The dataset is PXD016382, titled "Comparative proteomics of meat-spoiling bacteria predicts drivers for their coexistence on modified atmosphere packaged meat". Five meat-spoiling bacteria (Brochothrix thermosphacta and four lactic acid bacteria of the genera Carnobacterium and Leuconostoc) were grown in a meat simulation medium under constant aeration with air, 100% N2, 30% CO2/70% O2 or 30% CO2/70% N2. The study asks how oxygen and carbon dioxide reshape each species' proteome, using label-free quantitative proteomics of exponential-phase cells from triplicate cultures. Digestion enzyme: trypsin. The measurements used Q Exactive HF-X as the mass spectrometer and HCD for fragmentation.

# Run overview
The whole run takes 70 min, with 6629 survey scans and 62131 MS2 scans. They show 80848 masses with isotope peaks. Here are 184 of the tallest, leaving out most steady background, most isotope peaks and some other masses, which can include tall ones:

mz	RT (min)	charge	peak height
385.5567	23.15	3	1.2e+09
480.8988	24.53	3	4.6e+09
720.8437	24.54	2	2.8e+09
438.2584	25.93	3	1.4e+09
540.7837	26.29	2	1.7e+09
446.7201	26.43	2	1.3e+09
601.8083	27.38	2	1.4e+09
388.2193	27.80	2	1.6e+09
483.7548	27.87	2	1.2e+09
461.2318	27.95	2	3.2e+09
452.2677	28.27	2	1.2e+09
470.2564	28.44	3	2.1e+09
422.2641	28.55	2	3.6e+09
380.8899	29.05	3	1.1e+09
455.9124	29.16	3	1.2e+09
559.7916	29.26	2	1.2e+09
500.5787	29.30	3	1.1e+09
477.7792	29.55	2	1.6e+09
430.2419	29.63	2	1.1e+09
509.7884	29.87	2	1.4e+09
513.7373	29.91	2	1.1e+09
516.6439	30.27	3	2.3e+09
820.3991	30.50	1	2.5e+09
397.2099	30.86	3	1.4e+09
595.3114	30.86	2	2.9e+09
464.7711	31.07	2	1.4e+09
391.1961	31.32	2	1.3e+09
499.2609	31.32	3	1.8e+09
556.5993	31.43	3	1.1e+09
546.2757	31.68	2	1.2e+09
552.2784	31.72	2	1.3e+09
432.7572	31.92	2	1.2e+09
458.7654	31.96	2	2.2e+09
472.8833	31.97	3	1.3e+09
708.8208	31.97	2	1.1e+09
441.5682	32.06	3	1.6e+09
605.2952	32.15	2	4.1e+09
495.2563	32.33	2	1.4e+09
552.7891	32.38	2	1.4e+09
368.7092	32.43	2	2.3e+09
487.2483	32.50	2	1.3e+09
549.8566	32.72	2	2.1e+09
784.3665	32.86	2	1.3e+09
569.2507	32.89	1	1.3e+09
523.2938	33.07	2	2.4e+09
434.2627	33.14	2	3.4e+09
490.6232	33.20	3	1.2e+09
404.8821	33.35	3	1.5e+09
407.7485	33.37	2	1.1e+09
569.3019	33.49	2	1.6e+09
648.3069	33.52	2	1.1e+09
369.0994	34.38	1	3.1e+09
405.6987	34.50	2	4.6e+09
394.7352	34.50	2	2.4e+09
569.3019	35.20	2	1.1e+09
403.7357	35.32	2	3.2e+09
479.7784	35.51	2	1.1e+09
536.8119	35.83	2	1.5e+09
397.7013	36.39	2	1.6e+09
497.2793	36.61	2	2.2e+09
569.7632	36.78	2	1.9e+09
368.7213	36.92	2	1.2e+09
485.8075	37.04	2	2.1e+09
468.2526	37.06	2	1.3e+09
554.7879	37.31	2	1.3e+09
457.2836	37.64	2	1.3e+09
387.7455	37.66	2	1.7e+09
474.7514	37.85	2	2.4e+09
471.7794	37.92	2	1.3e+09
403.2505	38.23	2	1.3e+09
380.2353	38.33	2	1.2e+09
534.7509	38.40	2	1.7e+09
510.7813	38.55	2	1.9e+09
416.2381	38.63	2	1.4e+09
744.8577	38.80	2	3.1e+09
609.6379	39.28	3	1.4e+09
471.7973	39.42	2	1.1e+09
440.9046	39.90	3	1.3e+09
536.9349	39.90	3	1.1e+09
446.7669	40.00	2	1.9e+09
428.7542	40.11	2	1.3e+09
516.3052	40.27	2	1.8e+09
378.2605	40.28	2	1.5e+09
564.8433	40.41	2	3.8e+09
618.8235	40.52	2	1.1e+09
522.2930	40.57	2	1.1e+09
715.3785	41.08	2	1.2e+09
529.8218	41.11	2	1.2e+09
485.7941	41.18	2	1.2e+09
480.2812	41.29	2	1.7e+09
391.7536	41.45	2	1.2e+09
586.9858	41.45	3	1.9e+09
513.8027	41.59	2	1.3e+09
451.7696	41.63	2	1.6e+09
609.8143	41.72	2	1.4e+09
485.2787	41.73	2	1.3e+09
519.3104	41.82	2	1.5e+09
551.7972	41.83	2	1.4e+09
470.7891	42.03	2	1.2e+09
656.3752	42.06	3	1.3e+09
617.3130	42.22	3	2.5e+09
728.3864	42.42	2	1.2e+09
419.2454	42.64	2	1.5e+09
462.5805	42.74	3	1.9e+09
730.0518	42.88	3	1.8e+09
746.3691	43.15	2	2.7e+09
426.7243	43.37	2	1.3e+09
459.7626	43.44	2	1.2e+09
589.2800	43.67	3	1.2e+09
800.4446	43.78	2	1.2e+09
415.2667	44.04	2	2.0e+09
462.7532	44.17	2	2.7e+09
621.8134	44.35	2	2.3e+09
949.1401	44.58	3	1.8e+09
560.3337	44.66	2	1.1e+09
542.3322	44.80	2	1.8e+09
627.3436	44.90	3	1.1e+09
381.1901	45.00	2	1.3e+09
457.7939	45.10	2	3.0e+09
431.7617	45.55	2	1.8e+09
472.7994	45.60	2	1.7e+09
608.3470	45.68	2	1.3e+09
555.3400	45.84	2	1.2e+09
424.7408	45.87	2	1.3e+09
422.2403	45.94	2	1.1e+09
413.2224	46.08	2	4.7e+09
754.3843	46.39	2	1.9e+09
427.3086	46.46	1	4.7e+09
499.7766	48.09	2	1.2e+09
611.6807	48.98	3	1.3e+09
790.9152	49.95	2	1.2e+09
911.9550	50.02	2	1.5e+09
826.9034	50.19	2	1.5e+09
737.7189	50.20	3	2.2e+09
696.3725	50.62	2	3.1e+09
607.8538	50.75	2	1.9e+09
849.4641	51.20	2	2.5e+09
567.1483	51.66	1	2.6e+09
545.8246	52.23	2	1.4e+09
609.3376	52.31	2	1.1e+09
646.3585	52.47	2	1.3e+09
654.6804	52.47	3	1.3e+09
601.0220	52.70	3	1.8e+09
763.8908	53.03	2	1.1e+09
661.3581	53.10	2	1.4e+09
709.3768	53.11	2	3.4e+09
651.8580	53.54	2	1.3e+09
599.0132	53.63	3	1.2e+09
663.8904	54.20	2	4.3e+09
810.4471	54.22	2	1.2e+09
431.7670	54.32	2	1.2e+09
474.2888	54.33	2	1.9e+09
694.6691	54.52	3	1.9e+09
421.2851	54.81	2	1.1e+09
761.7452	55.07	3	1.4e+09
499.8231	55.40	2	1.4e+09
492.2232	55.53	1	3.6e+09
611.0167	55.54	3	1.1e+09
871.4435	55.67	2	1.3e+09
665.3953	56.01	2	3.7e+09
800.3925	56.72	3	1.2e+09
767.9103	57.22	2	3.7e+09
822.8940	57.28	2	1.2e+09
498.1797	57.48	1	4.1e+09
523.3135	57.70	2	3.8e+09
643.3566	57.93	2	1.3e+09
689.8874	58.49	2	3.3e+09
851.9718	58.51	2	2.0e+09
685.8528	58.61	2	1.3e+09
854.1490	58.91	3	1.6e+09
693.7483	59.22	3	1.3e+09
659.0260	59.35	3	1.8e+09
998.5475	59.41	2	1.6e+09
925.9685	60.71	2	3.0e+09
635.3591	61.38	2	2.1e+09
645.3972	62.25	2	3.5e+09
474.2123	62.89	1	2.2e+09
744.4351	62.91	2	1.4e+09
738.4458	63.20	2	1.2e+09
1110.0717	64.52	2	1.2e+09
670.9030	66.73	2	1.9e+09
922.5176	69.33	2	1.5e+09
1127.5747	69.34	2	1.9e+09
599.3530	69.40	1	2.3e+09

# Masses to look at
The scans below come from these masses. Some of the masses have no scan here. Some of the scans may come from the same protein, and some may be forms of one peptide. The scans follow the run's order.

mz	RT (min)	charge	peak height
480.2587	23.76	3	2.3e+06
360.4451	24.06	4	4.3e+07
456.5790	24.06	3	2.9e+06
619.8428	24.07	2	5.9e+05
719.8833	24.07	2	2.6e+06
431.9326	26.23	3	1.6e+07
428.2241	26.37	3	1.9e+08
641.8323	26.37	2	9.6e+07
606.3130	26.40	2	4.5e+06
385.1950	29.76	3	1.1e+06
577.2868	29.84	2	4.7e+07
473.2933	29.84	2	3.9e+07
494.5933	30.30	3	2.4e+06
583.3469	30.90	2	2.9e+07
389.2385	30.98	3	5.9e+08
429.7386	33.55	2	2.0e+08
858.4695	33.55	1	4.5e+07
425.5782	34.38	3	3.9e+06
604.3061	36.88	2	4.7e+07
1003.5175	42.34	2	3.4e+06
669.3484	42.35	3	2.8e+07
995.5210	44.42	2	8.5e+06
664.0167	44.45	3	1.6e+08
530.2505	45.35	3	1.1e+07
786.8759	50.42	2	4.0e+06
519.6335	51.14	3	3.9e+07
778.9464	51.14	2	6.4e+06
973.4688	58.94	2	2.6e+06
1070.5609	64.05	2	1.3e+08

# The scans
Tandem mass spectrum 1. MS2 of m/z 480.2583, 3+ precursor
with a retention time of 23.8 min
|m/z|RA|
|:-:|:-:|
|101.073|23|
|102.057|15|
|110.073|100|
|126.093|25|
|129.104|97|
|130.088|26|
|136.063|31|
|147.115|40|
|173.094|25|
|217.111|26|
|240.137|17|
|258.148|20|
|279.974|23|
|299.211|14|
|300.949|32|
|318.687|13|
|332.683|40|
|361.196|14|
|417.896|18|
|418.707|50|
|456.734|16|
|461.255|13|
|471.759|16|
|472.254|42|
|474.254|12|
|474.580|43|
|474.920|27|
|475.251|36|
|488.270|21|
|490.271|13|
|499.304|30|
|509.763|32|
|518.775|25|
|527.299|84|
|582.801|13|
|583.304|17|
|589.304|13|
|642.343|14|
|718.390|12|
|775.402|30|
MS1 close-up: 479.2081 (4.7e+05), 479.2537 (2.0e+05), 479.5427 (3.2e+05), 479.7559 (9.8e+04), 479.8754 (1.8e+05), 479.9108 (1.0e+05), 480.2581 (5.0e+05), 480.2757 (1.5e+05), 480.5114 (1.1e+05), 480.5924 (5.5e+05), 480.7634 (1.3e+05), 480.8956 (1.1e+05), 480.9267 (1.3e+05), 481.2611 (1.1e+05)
Best candidate: RAEGIHGDLSQQK
Certainty: confident
Source protein: DEAD-box ATP-dependent RNA helicase CshA (cshA, A0AAW9JPV5)
Peak annotations: 101.073 Q immonium, 102.057 E immonium, 110.073 H immonium, 129.104 y1-H2O, 130.088 y1-NH3, 147.115 y1, 258.148 y2-NH3, 332.683 b6 2+, 361.196 b7 2+, 418.707 b8 2+, 456.734 y8 2+, 472.254 y4-H2O, 474.254 precursor-H2O 3+, 474.580 precursor-NH3 3+, 475.251 b9 2+, 490.271 y4, 499.304 a5, 509.763 b10-H2O 2+, 518.775 b10 2+, 527.299 b5, 582.801 b11 2+, 583.304 b11 2+ iso1, 718.390 y6, 775.402 y7

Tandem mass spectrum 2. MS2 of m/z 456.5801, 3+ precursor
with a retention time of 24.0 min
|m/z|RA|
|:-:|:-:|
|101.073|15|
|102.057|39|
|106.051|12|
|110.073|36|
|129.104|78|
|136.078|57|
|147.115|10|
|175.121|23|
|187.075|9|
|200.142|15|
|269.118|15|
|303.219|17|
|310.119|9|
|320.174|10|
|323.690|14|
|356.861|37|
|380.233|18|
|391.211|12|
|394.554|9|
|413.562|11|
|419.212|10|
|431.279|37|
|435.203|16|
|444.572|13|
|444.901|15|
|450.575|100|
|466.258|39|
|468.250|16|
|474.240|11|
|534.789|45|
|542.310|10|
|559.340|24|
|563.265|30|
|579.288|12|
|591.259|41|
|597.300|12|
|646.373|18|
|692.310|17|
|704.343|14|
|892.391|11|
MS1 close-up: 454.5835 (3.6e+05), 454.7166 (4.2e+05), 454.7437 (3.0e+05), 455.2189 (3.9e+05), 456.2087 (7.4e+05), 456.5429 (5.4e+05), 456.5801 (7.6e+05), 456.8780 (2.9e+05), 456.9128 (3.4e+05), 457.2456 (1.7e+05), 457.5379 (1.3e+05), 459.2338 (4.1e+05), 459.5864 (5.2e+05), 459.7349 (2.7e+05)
Best candidate: EGIHGDLSQQKR
Certainty: confident
Source protein: DEAD-box ATP-dependent RNA helicase CshA (cshA, A0AAW9JPV5)
Peak annotations: 101.073 Q immonium, 102.057 a1, 110.073 H immonium, 175.121 y1, 187.075 b2, 303.219 y2, 310.119 int(HGD), 323.690 y5 2+, 356.861 y9 3+, 380.233 y6 2+, 394.554 y10 3+, 413.562 y11 3+, 419.212 b4-H2O, 431.279 y3, 450.575 precursor-H2O 3+, 466.258 y8 2+, 534.789 y9 2+, 542.310 y4-NH3, 559.340 y4, 591.259 b6-H2O, 646.373 y5, 704.343 b7-H2O

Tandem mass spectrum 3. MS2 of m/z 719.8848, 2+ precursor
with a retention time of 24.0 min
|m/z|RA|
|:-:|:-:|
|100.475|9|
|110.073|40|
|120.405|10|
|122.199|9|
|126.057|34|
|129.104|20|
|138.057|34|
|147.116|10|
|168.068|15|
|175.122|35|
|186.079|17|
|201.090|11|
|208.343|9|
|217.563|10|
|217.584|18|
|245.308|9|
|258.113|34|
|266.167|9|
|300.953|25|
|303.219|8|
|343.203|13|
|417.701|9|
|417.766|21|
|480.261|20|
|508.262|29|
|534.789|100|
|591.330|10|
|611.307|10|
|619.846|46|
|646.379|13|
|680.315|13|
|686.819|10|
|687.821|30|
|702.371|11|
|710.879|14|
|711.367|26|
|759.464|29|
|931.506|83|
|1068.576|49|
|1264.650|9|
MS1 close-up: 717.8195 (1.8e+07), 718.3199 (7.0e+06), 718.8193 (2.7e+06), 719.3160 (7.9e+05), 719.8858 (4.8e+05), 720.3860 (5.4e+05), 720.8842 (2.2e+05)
Compared with scan 2, the neutral mass is about 71.04 Da heavier. The two peak together, so the shorter may have broken off the longer in the ion source. Recurring here: that scan's y1, y2, y5 and y9 2+. Shifted by that mass: that scan's b2 to 258.113 (b3 here).
Best candidate: AEGIHGDLSQQKR
Certainty: confident
Source protein: DEAD-box ATP-dependent RNA helicase CshA (cshA, A0AAW9JPV5)
Peak annotations: 110.073 H immonium, 175.122 y1, 201.090 b2, 258.113 b3, 303.219 y2, 480.261 a5, 508.262 b5, 534.789 y9 2+, 591.330 y10 2+, 619.846 y11 2+, 646.379 y5, 680.315 b7, 710.879 precursor-H2O 2+, 711.367 precursor-NH3 2+, 759.464 y6, 931.506 y8, 1068.576 y9, 1264.650 b12

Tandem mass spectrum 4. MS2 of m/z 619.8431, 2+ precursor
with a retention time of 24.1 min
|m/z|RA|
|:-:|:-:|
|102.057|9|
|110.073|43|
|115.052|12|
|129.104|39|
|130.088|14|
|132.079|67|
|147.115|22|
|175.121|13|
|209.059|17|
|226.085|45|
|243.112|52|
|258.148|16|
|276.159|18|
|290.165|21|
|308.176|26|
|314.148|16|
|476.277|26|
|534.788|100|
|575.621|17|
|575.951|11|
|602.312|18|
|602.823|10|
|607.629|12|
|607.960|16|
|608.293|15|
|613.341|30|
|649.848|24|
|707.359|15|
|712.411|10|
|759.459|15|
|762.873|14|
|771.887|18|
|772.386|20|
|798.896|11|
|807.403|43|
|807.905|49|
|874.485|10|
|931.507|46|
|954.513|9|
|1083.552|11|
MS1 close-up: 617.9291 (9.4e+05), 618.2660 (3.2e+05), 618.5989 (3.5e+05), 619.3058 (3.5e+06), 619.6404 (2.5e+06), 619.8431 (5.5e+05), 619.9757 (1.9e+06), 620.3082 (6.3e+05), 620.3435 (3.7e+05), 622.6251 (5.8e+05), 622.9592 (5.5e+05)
Against scan 3, this peptide measures about 200.08 Da lighter. The two peak together, so the shorter may have broken off the longer in the ion source. The peaks in common include scan 3's y1, y6, y8 and y9 2+. Shifted by that mass: that scan's b5 to 308.176 (b3 here).
Best candidate: GIHGDLSQQKR
Certainty: confident
Source protein: DEAD-box ATP-dependent RNA helicase CshA (cshA, A0AAW9JPV5)
Peak annotations: 110.073 H immonium, 175.121 y1, 290.165 b3-H2O, 308.176 b3, 534.788 y9 2+, 759.459 y6, 874.485 y7, 931.507 y8

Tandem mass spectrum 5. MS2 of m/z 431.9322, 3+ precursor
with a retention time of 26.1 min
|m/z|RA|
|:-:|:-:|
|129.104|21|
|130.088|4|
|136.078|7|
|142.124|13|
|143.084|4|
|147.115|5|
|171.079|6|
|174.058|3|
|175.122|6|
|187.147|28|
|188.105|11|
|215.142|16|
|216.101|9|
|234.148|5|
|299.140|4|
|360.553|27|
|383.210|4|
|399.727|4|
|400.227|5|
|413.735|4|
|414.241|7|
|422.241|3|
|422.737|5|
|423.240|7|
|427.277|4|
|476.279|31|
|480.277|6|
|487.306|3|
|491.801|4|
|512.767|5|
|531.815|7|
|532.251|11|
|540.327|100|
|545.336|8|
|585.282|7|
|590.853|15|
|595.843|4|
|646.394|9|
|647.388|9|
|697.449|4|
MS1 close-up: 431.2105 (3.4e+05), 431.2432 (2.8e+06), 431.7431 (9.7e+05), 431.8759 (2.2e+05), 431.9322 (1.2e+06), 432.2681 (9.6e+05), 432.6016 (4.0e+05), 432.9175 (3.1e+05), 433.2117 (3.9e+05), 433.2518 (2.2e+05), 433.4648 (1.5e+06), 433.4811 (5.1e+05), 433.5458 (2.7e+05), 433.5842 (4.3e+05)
Best candidate: ITPERPLPSRK
Certainty: confident
Source protein: DEAD-box ATP-dependent RNA helicase CshA (cshA, A0AAW9JPV5)
Peak annotations: 129.104 y1-H2O, 130.088 y1-NH3, 147.115 y1, 187.147 a2, 215.142 b2, 360.553 y9 3+, 383.210 int(PER), 427.277 y7 2+, 487.306 y4, 491.801 y8 2+, 531.815 y9-NH3 2+, 540.327 y9 2+, 590.853 y10 2+, 697.449 y6

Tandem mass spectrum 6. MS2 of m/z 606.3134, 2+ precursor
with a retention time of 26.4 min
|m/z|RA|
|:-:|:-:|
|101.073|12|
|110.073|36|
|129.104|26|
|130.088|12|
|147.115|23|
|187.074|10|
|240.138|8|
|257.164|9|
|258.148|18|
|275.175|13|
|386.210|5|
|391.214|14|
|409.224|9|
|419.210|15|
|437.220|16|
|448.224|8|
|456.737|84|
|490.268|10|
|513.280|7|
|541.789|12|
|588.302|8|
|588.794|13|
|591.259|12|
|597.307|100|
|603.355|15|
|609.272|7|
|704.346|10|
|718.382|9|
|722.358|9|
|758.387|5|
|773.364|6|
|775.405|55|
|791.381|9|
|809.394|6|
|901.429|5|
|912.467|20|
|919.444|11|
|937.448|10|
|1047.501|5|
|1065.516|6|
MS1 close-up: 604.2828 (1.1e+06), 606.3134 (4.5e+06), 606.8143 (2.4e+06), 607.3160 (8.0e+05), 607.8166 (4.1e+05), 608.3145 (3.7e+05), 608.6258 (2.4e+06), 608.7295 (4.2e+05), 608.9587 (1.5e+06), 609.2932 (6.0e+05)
Relative to scan 2, the neutral mass is about 156.11 Da lighter. Recurring here: that scan's b2. Moved by the same mass, divided by the ion's charge: that scan's y2 to 147.115 (y1 here), y3 to 275.175 (y2 here), y5 to 490.268 (y4 here), y9 2+ to 456.737 (y8 2+ here).
Best candidate: EGIHGDLSQQK
Certainty: confident
Source protein: DEAD-box ATP-dependent RNA helicase CshA (cshA, A0AAW9JPV5)
Peak annotations: 101.073 Q immonium, 110.073 H immonium, 129.104 y1-H2O, 130.088 y1-NH3, 147.115 y1, 187.074 b2, 257.164 y2-H2O, 258.148 y2-NH3, 275.175 y2, 386.210 y3-NH3, 409.224 a4, 419.210 b4-H2O, 437.220 b4, 448.224 y8-NH3 2+, 456.737 y8 2+, 490.268 y4, 513.280 y9 2+, 541.789 y10 2+, 591.259 b6-H2O, 597.307 precursor-H2O 2+, 603.355 y5, 609.272 b6, 704.346 b7-H2O, 718.382 y6, 722.358 b7, 775.405 y7, 791.381 b8-H2O, 809.394 b8, 912.467 y8, 919.444 b9-H2O, 937.448 b9, 1047.501 b10-H2O, 1065.516 b10

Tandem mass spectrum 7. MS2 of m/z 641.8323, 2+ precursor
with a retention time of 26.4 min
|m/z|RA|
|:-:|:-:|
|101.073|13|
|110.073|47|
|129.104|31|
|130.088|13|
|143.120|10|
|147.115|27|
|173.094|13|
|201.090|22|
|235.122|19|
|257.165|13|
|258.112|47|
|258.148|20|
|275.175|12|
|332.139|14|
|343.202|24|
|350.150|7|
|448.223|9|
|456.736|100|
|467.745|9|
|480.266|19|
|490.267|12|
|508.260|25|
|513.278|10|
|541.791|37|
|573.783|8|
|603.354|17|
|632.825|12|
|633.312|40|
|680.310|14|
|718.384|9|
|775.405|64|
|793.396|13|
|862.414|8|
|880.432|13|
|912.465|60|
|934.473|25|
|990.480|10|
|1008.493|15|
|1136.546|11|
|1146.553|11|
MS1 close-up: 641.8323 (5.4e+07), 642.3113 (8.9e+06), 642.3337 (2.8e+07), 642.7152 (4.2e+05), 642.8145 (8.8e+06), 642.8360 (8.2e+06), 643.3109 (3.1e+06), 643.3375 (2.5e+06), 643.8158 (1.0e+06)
Compared with scan 6, the neutral mass is about 71.04 Da heavier. The two peak together, so the shorter may have broken off the longer in the ion source. Recurring here: scan 6's y4, y5, y6, y7, y8, y8 2+, y9 2+ and y10 2+. Shifted by that mass: scan 6's b2 to 258.112 (b3 here), b4 to 508.260 (b5 here), b6 to 680.310 (b7 here), b7 to 793.396 (b8 here), b8 to 880.432 (b9 here).
Best candidate: AEGIHGDLSQQK
Certainty: confident
Source protein: DEAD-box ATP-dependent RNA helicase CshA (cshA, A0AAW9JPV5)
Peak annotations: 101.073 Q immonium, 110.073 H immonium, 129.104 y1-H2O, 130.088 y1-NH3, 147.115 y1, 173.094 a2, 201.090 b2, 257.165 y2-H2O, 258.112 b3, 258.148 y2-NH3, 275.175 y2, 448.223 y8-NH3 2+, 456.736 y8 2+, 480.266 a5, 490.267 y4, 508.260 b5, 513.278 y9 2+, 541.791 y10 2+, 603.354 y5, 632.825 precursor-H2O 2+, 633.312 precursor-NH3 2+, 680.310 b7, 718.384 y6, 775.405 y7, 793.396 b8, 862.414 b9-H2O, 880.432 b9, 912.465 y8, 990.480 b10-H2O, 1008.493 b10, 1136.546 b11

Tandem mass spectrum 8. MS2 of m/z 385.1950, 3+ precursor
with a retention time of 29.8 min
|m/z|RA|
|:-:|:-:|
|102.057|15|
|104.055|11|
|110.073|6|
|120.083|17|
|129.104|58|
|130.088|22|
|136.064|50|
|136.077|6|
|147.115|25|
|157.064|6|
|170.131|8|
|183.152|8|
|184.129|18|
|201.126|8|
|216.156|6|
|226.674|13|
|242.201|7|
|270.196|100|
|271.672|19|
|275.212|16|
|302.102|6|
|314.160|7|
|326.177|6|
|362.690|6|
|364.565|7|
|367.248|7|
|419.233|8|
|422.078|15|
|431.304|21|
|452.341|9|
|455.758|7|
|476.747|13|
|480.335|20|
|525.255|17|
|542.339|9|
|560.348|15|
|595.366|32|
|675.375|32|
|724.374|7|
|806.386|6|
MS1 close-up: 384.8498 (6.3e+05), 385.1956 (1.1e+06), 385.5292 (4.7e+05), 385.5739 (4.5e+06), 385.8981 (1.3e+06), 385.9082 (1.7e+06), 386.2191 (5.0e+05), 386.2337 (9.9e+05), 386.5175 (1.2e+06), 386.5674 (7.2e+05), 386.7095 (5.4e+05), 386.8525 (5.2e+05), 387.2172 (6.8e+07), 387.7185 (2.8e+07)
Best candidate: SNDLERYEK
Certainty: confident
Source protein: DEAD-box ATP-dependent RNA helicase CshA (cshA, A0AAW9JPV5)
Peak annotations: 102.057 E immonium, 129.104 y1-H2O, 130.088 y1-NH3, 136.077 Y immonium, 147.115 y1, 362.690 y5 2+, 419.233 y6 2+, 476.747 y7 2+, 525.255 y8-NH3 2+, 724.374 y5
Another precursor seems to contribute: RLPIDEGVKK (3+, m/z 385.57): 270.196 b2, 275.212 y2, 367.248 b3, 431.304 y4, 480.335 b4, 560.348 y5, 595.366 b5, 675.375 y6

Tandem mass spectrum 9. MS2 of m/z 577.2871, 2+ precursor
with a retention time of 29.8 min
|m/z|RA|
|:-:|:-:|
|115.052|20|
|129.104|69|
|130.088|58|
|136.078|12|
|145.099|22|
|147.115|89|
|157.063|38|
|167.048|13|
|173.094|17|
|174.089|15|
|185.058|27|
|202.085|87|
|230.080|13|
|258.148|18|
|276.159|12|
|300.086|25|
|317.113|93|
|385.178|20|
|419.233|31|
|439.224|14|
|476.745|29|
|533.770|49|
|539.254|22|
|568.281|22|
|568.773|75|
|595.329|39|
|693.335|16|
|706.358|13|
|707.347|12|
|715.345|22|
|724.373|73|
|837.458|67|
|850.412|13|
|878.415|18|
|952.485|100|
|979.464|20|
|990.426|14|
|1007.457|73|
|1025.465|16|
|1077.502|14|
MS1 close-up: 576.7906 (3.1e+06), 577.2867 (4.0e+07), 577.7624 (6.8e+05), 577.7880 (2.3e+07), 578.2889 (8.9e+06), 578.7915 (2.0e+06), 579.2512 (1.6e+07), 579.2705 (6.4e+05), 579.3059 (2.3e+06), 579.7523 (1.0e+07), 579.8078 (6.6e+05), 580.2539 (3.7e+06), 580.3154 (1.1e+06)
The same neutral mass as scan 8, in a different charge state and at about the same time. Recurring here: that scan's y1, y5, y6 2+ and y7 2+.
Best candidate: SNDLERYEK
Certainty: confident
Source protein: DEAD-box ATP-dependent RNA helicase CshA (cshA, A0AAW9JPV5)
Peak annotations: 129.104 y1-H2O, 130.088 y1-NH3, 136.078 Y immonium, 147.115 y1, 174.089 a2, 185.058 b2-NH3, 202.085 b2, 230.080 int(ND), 258.148 y2-H2O, 276.159 y2, 300.086 b3-NH3, 317.113 b3, 419.233 y6 2+, 439.224 y3, 476.745 y7 2+, 533.770 y8 2+, 568.281 precursor-H2O 2+, 568.773 precursor-NH3 2+, 595.329 y4, 706.358 y5-H2O, 707.347 y5-NH3, 715.345 b6, 724.373 y5, 837.458 y6, 850.412 a7, 878.415 b7, 952.485 y7, 979.464 a8, 990.426 b8-NH3, 1007.457 b8

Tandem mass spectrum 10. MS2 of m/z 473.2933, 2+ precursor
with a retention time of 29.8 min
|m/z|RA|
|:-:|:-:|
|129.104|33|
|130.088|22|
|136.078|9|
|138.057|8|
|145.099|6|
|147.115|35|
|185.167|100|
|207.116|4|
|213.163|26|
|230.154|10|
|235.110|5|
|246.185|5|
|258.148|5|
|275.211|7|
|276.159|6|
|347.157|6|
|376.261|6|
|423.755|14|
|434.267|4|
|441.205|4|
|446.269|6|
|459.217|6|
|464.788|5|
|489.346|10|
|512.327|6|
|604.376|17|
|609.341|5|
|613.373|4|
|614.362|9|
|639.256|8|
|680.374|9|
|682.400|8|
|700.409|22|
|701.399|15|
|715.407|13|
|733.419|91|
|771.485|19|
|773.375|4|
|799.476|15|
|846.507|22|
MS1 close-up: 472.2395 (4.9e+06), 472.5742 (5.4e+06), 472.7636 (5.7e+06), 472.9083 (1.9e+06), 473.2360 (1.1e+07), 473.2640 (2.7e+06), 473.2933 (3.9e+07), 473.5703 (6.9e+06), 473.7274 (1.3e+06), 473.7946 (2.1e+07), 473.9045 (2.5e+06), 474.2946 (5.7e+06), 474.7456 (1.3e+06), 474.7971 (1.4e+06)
Best candidate: VIEDLTKK
Certainty: confident
Source protein: DEAD-box ATP-dependent RNA helicase CshA (cshA, A0AAW9JPV5)
Peak annotations: 129.104 y1-H2O, 130.088 y1-NH3, 147.115 y1, 185.167 a2, 213.163 b2, 230.154 int(TK), 275.211 y2, 376.261 y3, 423.755 y7 2+, 459.217 int(EDLT), 489.346 y4, 604.376 y5, 715.407 y6-H2O, 733.419 y6, 799.476 b7, 846.507 y7

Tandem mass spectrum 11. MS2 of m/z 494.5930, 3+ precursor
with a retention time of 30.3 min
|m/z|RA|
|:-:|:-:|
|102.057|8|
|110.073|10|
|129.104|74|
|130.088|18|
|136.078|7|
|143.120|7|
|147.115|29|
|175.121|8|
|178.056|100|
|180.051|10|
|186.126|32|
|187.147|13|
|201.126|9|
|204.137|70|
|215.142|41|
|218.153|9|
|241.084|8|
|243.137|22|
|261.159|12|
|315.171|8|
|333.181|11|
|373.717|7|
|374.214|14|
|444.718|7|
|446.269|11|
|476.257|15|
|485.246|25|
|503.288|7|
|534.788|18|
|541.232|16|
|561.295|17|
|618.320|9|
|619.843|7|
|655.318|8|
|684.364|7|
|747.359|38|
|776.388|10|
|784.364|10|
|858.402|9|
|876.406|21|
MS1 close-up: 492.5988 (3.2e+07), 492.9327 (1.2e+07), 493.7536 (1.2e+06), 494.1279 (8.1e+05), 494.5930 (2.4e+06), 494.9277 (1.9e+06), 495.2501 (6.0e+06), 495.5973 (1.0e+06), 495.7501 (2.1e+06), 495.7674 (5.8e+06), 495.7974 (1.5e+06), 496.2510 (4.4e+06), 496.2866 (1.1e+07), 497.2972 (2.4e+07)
Best candidate: [Carbamyl]-AEGIHGDLSQQKR
Certainty: doubtful
Also possible: KLEGTISTETM[Oxidation]QK, doubtful
Different peptides fit this precursor.
Source protein: DEAD-box ATP-dependent RNA helicase CshA (cshA, A0AAW9JPV5), if the peptide is right
Peak annotations under the best match: 110.073 H immonium, 175.121 y1, 315.171 y5-NH3 2+, 534.788 y9 2+, 619.843 y11 2+, 684.364 y12 2+

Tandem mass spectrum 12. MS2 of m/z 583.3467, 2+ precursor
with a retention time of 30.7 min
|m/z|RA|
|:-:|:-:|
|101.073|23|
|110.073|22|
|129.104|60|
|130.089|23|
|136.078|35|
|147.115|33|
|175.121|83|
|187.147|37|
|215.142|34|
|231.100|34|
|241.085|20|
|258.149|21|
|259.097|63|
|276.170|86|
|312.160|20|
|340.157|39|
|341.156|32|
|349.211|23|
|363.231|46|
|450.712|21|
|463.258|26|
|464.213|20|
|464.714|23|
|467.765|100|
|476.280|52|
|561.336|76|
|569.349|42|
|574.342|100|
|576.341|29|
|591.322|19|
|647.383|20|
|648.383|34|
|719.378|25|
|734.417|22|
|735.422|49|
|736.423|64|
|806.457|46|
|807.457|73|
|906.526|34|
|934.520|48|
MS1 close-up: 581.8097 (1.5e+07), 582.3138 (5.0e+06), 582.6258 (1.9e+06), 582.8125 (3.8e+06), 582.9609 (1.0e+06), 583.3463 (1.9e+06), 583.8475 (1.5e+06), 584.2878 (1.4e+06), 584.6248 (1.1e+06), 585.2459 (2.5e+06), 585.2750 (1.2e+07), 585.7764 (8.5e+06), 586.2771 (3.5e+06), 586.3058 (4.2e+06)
Against scan 5, the neutral mass is about 128.10 Da lighter. Shared peaks include that scan's b2. Shifted by that mass, divided by the ion's charge: that scan's y6 to 569.349 (y5 here), y7 2+ to 363.231 (y6 2+ here), y9 2+ to 476.280 (y8 2+ here).
Best candidate: ITPERPLPSR
Certainty: confident
Source protein: DEAD-box ATP-dependent RNA helicase CshA (cshA, A0AAW9JPV5)
Peak annotations: 175.121 y1, 187.147 a2, 215.142 b2, 276.170 y5-H2O 2+, 363.231 y6 2+, 467.765 y8-NH3 2+, 476.280 y8 2+, 569.349 y5, 574.342 precursor-H2O 2+, 934.520 y8-NH3

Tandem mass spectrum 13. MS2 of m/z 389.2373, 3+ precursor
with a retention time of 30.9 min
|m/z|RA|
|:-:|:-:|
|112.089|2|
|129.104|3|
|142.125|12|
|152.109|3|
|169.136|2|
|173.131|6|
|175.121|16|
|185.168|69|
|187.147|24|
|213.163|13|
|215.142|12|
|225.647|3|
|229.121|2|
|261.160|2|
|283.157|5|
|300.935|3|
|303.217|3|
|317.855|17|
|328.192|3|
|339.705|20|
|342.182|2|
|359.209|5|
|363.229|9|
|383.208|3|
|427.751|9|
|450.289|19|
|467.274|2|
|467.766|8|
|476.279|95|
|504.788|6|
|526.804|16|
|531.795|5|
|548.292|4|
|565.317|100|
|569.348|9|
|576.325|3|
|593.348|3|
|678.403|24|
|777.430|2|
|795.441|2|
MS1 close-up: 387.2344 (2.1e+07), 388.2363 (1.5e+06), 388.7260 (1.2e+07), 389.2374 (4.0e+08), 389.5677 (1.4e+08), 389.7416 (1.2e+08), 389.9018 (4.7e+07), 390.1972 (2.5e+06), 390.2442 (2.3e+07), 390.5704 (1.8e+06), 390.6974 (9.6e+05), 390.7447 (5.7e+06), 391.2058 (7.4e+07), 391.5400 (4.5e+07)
The same neutral mass as scan 12, in a different charge state and at about the same time. Recurring here: that scan's b2, y1, y5, y6 2+ and y8 2+.
Best candidate: ITPERPLPSR
Certainty: fairly confident
Source protein: DEAD-box ATP-dependent RNA helicase CshA (cshA, A0AAW9JPV5)
Peak annotations: 112.089 R-NH3 immonium, 175.121 y1, 187.147 a2, 215.142 b2, 317.855 y8 3+, 342.182 y3-NH3, 359.209 y3, 363.229 y6 2+, 383.208 int(PER), 427.751 y7 2+, 467.274 y8-H2O 2+, 467.766 y8-NH3 2+, 476.279 y8 2+, 526.804 y9 2+, 569.348 y5, 593.348 int(PERPL)

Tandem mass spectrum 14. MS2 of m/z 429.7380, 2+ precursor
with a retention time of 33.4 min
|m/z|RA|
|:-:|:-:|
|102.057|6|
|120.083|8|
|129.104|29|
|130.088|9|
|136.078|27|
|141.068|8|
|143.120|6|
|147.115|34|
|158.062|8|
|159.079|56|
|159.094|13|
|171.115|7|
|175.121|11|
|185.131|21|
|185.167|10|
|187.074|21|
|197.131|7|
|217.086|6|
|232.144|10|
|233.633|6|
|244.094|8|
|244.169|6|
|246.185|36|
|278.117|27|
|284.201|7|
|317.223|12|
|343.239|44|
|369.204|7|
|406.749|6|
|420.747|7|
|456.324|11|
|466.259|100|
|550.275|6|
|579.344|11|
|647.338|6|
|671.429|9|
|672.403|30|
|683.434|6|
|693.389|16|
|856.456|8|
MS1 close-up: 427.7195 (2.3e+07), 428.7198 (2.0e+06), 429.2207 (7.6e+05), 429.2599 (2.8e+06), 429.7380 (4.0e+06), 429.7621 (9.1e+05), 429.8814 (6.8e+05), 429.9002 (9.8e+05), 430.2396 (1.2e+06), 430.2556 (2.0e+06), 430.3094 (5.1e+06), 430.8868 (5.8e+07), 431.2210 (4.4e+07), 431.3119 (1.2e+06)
Best candidate: DASEIPVK
Certainty: fairly confident
Source protein: DEAD-box ATP-dependent RNA helicase CshA (cshA, A0AAW9JPV5)
Peak annotations: 102.057 E immonium, 129.104 y1-H2O, 130.088 y1-NH3, 147.115 y1, 159.079 a2, 187.074 b2, 246.185 y2, 343.239 y3, 456.324 y4, 672.403 y6

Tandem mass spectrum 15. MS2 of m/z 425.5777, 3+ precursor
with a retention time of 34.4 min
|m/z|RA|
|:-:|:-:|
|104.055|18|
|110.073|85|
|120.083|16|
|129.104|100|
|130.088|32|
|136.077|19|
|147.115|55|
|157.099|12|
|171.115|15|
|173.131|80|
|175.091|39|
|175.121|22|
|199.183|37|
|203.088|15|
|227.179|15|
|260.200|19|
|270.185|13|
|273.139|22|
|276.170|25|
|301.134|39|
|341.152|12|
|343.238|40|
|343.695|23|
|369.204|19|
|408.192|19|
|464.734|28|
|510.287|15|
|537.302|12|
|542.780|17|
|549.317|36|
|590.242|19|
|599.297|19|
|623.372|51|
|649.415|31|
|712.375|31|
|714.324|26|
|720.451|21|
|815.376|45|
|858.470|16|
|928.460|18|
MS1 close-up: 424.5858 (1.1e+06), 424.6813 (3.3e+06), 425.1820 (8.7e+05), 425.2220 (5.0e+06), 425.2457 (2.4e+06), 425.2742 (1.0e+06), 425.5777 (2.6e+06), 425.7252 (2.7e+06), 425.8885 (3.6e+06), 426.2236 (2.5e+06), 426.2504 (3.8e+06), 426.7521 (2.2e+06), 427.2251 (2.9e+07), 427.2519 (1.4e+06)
Best candidate: SISKDASEIPVK selected as M+1
Certainty: leaning
Source protein: DEAD-box ATP-dependent RNA helicase CshA (cshA, A0AAW9JPV5), if the peptide is right
Peak annotations: 130.088 y1-NH3, 147.115 y1, 173.131 a2, 343.238 y3, 537.302 y10 2+, 858.470 y8

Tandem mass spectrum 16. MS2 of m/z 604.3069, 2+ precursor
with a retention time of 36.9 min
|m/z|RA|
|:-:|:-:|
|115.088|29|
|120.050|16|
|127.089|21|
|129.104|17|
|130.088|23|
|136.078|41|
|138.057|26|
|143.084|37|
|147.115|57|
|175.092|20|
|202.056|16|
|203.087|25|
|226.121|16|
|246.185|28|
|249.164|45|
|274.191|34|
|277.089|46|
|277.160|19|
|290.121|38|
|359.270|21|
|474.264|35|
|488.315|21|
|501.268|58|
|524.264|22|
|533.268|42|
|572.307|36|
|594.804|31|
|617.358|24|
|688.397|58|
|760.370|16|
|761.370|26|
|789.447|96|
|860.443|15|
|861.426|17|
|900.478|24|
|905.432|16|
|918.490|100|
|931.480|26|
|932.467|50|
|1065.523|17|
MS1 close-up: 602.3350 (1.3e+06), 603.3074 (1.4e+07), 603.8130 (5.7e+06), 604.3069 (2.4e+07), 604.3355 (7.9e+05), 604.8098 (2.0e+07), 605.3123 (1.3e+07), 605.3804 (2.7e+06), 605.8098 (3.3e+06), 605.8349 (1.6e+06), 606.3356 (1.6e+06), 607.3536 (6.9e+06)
Best candidate: AAM[Oxidation]ETAEELVK
Certainty: confident
Source protein: DEAD-box ATP-dependent RNA helicase CshA (cshA, A0AAW9JPV5)
Peak annotations: 115.088 a2, 129.104 y1-H2O, 130.088 y1-NH3, 143.084 b2, 147.115 y1, 226.121 b3-CH4SO, 246.185 y2, 277.089 int(M[Oxidation]E), 290.121 b3, 359.270 y3, 488.315 y4, 501.268 y9-CH4SO 2+, 524.264 y9-H2O 2+, 533.268 y9 2+, 572.307 precursor-CH4SO 2+, 617.358 y5, 688.397 y6, 789.447 y7, 900.478 y8-H2O, 918.490 y8, 1065.523 y9

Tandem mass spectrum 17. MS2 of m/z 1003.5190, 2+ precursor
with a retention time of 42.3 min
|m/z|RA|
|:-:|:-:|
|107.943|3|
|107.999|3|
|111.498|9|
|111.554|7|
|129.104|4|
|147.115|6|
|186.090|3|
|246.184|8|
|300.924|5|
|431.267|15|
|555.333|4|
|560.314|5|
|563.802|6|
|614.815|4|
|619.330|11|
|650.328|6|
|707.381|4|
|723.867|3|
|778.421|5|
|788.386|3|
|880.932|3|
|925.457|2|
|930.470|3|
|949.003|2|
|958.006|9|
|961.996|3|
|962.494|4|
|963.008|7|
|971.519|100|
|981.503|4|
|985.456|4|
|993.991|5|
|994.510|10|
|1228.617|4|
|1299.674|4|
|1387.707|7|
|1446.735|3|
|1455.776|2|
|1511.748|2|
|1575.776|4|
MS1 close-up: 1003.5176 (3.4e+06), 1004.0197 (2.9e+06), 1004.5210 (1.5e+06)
Best candidate: M[Oxidation]TTLRPPTNAEAFEGQVK
Certainty: fairly confident
Source protein: DEAD-box ATP-dependent RNA helicase CshA (cshA, A0AAW9JPV5)
Peak annotations: 129.104 y1-H2O, 147.115 y1, 246.184 y2, 431.267 y4, 555.333 b5-CH4SO, 560.314 y5, 614.815 b11 2+, 619.330 b5, 650.328 b12 2+, 707.381 y6, 723.867 b13 2+, 778.421 y7, 788.386 b14 2+, 880.932 b16 2+, 930.470 b17 2+, 971.519 precursor-CH4SO 2+, 994.510 precursor-H2O 2+, 1228.617 b11, 1299.674 b12, 1387.707 y13, 1446.735 b13, 1575.776 b14

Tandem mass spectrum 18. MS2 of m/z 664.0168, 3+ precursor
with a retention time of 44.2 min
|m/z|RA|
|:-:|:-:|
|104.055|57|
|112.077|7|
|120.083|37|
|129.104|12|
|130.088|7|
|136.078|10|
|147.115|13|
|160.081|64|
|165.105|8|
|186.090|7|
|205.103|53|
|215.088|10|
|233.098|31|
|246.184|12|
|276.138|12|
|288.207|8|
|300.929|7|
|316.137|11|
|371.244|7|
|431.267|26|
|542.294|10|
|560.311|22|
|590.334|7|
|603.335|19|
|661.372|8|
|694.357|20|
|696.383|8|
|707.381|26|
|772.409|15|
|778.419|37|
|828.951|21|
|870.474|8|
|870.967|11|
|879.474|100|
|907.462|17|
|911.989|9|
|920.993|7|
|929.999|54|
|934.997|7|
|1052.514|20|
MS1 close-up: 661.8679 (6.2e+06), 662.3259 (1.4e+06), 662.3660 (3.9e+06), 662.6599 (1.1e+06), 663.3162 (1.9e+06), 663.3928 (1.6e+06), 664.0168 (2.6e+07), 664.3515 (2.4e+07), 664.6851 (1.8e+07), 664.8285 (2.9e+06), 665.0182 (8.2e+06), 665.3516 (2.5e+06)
Relative to scan 17, this peptide measures about 15.99 Da lighter. Shared peaks include scan 17's y1, y2, y4, y5, y6 and y7. Shifted by that mass: that scan's b5 to 603.335.
Best candidate: MTTLRPPTNAEAFEGQVK
Certainty: confident
Source protein: DEAD-box ATP-dependent RNA helicase CshA (cshA, A0AAW9JPV5)
Peak annotations: 104.055 M immonium, 120.083 F immonium, 129.104 y1-H2O, 130.088 y1-NH3, 147.115 y1, 186.090 int(NA), 205.103 a2, 215.088 b2-H2O, 233.098 b2, 246.184 y2, 316.137 b3-H2O, 371.244 int(TLR), 431.267 y4, 542.294 b10 2+, 560.311 y5, 603.335 b5, 694.357 y13 2+, 707.381 y6, 772.409 y14 2+, 778.419 y7, 828.951 y15 2+, 870.474 y16-H2O 2+, 870.967 y16-NH3 2+, 879.474 y16 2+, 907.462 y8, 920.993 y17-H2O 2+, 929.999 y17 2+

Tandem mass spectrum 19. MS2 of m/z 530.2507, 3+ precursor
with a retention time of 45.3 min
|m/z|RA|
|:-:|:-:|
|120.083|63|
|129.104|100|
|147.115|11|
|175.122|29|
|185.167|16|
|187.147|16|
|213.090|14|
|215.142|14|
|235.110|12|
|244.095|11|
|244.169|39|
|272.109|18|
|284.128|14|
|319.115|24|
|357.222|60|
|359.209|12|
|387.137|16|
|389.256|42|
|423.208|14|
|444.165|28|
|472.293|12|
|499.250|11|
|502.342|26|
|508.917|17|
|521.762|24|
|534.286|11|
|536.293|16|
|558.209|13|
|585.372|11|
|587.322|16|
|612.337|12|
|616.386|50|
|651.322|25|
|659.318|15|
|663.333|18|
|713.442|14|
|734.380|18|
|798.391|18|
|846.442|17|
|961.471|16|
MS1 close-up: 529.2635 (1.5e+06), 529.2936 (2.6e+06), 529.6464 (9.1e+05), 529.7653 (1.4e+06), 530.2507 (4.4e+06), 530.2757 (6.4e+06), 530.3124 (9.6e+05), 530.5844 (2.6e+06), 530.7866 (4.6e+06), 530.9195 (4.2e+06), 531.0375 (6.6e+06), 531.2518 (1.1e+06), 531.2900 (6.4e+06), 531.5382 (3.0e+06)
Best candidate: C[Pyro-carbamidomethyl]KDFEKFDIM[Oxidation]TR
Certainty: leaning
Source protein: DEAD-box ATP-dependent RNA helicase CshA (cshA, A0AAW9JPV5), if the peptide is right
Peak annotations: 120.083 F immonium, 175.122 y1, 272.109 b2, 359.209 y3-CH4SO, 387.137 b3, 423.208 y3, 472.293 y4-CH4SO, 508.917 precursor-CH4SO 3+, 536.293 y4, 587.322 y5-CH4SO, 651.322 y5, 659.318 y10 2+, 798.391 y6

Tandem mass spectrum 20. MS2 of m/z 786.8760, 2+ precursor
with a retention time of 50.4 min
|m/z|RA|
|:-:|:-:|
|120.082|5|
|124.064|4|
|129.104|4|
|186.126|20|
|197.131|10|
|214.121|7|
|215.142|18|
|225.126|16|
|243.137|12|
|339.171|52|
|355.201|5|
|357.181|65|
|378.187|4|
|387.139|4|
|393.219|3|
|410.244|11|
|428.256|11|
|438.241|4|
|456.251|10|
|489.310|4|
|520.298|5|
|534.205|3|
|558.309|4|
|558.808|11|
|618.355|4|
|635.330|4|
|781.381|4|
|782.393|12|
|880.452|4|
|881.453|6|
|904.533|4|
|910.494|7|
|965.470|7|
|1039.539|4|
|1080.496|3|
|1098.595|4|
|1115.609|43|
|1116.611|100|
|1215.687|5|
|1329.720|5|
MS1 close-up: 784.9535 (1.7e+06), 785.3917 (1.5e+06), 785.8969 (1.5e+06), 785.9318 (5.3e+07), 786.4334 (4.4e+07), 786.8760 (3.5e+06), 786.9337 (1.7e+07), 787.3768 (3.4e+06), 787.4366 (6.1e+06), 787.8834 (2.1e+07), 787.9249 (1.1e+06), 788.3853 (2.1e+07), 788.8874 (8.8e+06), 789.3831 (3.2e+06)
Best candidate: C[Pyro-carbamidomethyl]KDFEKFDIMTR
Certainty: tentative
Source protein: DEAD-box ATP-dependent RNA helicase CshA (cshA, A0AAW9JPV5), if the peptide is right
Peak annotations: 120.082 F immonium, 387.139 b3, 520.298 y4, 534.205 b4, 635.330 y5, 782.393 y6, 910.494 y7, 1039.539 y8

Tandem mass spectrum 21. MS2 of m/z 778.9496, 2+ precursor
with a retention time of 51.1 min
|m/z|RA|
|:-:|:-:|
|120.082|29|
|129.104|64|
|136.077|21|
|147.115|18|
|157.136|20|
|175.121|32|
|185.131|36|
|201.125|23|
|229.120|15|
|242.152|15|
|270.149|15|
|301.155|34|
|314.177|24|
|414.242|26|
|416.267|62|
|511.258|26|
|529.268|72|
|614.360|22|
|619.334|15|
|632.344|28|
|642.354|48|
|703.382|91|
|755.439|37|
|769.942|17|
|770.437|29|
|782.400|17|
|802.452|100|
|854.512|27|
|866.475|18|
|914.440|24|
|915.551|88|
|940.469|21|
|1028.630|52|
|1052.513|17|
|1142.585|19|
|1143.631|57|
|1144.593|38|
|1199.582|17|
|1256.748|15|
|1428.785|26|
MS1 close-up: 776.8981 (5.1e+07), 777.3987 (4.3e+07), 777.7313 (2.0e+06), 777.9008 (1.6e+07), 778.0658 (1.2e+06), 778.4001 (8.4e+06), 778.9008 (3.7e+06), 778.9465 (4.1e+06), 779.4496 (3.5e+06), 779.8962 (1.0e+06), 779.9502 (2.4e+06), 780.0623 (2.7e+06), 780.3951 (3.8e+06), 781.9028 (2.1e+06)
Best candidate: KGDLDILVATDVAAR
Certainty: confident
Source protein: DEAD-box ATP-dependent RNA helicase CshA (cshA, A0AAW9JPV5)
Peak annotations: 175.121 y1, 201.125 int(DL-CO), 229.120 int(DL), 242.152 int(VAA), 301.155 b3, 414.242 b4, 416.267 y4, 511.258 b5-H2O, 529.268 b5, 614.360 a6, 632.344 y6, 642.354 b6, 703.382 y7, 755.439 b7, 769.942 precursor-H2O 2+, 770.437 precursor-NH3 2+, 802.452 y8, 854.512 b8, 1028.630 y10, 1256.748 y12, 1428.785 y14

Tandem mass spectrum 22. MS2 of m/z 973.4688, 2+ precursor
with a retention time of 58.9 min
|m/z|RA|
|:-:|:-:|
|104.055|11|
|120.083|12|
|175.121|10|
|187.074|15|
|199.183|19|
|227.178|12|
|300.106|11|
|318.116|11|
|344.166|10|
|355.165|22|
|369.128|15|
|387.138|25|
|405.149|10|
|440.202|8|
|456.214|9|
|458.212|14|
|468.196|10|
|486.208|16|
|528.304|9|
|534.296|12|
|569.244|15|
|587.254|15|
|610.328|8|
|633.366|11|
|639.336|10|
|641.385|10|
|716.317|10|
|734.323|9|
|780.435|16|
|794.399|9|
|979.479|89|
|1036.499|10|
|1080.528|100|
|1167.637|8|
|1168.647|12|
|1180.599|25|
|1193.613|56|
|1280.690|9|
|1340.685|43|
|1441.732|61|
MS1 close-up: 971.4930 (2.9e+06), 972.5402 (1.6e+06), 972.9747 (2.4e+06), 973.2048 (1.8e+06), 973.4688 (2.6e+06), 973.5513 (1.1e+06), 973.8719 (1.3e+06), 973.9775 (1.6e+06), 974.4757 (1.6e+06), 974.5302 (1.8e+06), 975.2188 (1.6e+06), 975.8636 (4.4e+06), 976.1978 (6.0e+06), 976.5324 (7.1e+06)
Best candidate: EGMSVTFITPNEMGYLR selected as M+1
Certainty: fairly confident
Source protein: DEAD-box ATP-dependent RNA helicase CshA (cshA, A0AAW9JPV5)
Peak annotations: 104.055 M immonium, 120.083 F immonium, 175.121 y1, 187.074 b2, 300.106 b3-H2O, 318.116 b3, 387.138 b4-H2O, 405.149 b4, 486.208 b5-H2O, 587.254 b6-H2O, 639.336 y5, 734.323 b7-H2O, 979.479 y8, 1080.528 y9, 1193.613 y10, 1340.685 y11, 1441.732 y12

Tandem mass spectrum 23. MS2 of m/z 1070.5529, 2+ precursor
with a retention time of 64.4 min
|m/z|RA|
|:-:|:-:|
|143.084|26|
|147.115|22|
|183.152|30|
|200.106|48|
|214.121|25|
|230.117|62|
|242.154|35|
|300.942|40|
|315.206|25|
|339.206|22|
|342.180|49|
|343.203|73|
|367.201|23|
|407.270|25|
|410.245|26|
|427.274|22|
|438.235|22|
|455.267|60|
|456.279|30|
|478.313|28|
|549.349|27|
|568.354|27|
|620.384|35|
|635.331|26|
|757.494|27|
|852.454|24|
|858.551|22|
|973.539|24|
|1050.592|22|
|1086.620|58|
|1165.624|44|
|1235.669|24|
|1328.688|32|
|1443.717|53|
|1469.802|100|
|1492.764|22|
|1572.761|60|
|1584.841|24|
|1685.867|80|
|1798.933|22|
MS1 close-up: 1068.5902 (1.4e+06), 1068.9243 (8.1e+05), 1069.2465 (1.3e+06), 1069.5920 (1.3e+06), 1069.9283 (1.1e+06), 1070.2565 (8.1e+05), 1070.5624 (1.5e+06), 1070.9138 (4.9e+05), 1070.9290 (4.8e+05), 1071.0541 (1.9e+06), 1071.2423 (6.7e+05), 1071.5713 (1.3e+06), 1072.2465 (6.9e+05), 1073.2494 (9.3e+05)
Best candidate: AAAQLLEDYDTTDIAAAFLK
Certainty: fairly confident
Source protein: DEAD-box ATP-dependent RNA helicase CshA (cshA, A0AAW9JPV5)
Peak annotations: 143.084 b2, 147.115 y1, 214.121 b3, 342.180 b4, 407.270 y3, 427.274 a5, 455.267 b5, 478.313 y4, 549.349 y5, 568.354 b6, 620.384 y6, 1050.592 y10, 1165.624 y11, 1328.688 y12, 1443.717 y13, 1572.761 y14, 1798.933 y16

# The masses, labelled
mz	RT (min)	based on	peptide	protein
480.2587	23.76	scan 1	RAEGIHGDLSQQK	cshA
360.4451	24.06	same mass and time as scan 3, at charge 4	AEGIHGDLSQQKR	cshA
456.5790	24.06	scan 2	EGIHGDLSQQKR	cshA
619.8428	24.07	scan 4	GIHGDLSQQKR	cshA
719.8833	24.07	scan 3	AEGIHGDLSQQKR	cshA
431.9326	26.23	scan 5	ITPERPLPSRK	cshA
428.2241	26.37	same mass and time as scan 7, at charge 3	AEGIHGDLSQQK	cshA
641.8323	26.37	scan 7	AEGIHGDLSQQK	cshA
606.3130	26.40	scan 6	EGIHGDLSQQK	cshA
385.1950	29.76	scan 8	SNDLERYEK	cshA
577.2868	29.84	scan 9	SNDLERYEK	cshA
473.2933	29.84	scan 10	VIEDLTKK	cshA
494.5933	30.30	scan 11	[Carbamyl]-AEGIHGDLSQQKR (only a guess)	cshA, if the peptide is right
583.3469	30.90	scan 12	ITPERPLPSR	cshA
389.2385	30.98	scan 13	ITPERPLPSR	cshA
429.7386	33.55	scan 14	DASEIPVK	cshA
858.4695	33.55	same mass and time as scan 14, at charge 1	DASEIPVK	cshA
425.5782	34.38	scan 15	SISKDASEIPVK selected as M+1 (uncertain)	cshA, if the peptide is right
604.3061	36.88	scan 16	AAM[Oxidation]ETAEELVK	cshA
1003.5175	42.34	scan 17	M[Oxidation]TTLRPPTNAEAFEGQVK	cshA
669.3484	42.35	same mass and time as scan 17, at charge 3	M[Oxidation]TTLRPPTNAEAFEGQVK	cshA
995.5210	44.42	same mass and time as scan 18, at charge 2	MTTLRPPTNAEAFEGQVK	cshA
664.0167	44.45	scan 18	MTTLRPPTNAEAFEGQVK	cshA
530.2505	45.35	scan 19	C[Pyro-carbamidomethyl]KDFEKFDIM[Oxidation]TR (uncertain)	cshA, if the peptide is right
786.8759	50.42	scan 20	C[Pyro-carbamidomethyl]KDFEKFDIMTR (only a guess)	cshA, if the peptide is right
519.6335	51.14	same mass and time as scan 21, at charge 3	KGDLDILVATDVAAR	cshA
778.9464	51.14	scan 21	KGDLDILVATDVAAR	cshA
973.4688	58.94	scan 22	EGMSVTFITPNEMGYLR selected as M+1	cshA
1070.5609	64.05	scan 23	AAAQLLEDYDTTDIAAAFLK	cshA

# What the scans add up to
- Scans 1, 2, 3, 4, 5, 6, 7, 8, 9, 10, 12, 13, 14, 16, 17, 18, 21, 22 and 23: 16 peptides of DEAD-box ATP-dependent RNA helicase CshA (cshA, A0AAW9JPV5). These scans cover residues 265-278, 287-301, 336-360, 362-419 and 424-442 of its 541 residues. Scans 11, 15, 19 and 20 may belong here too.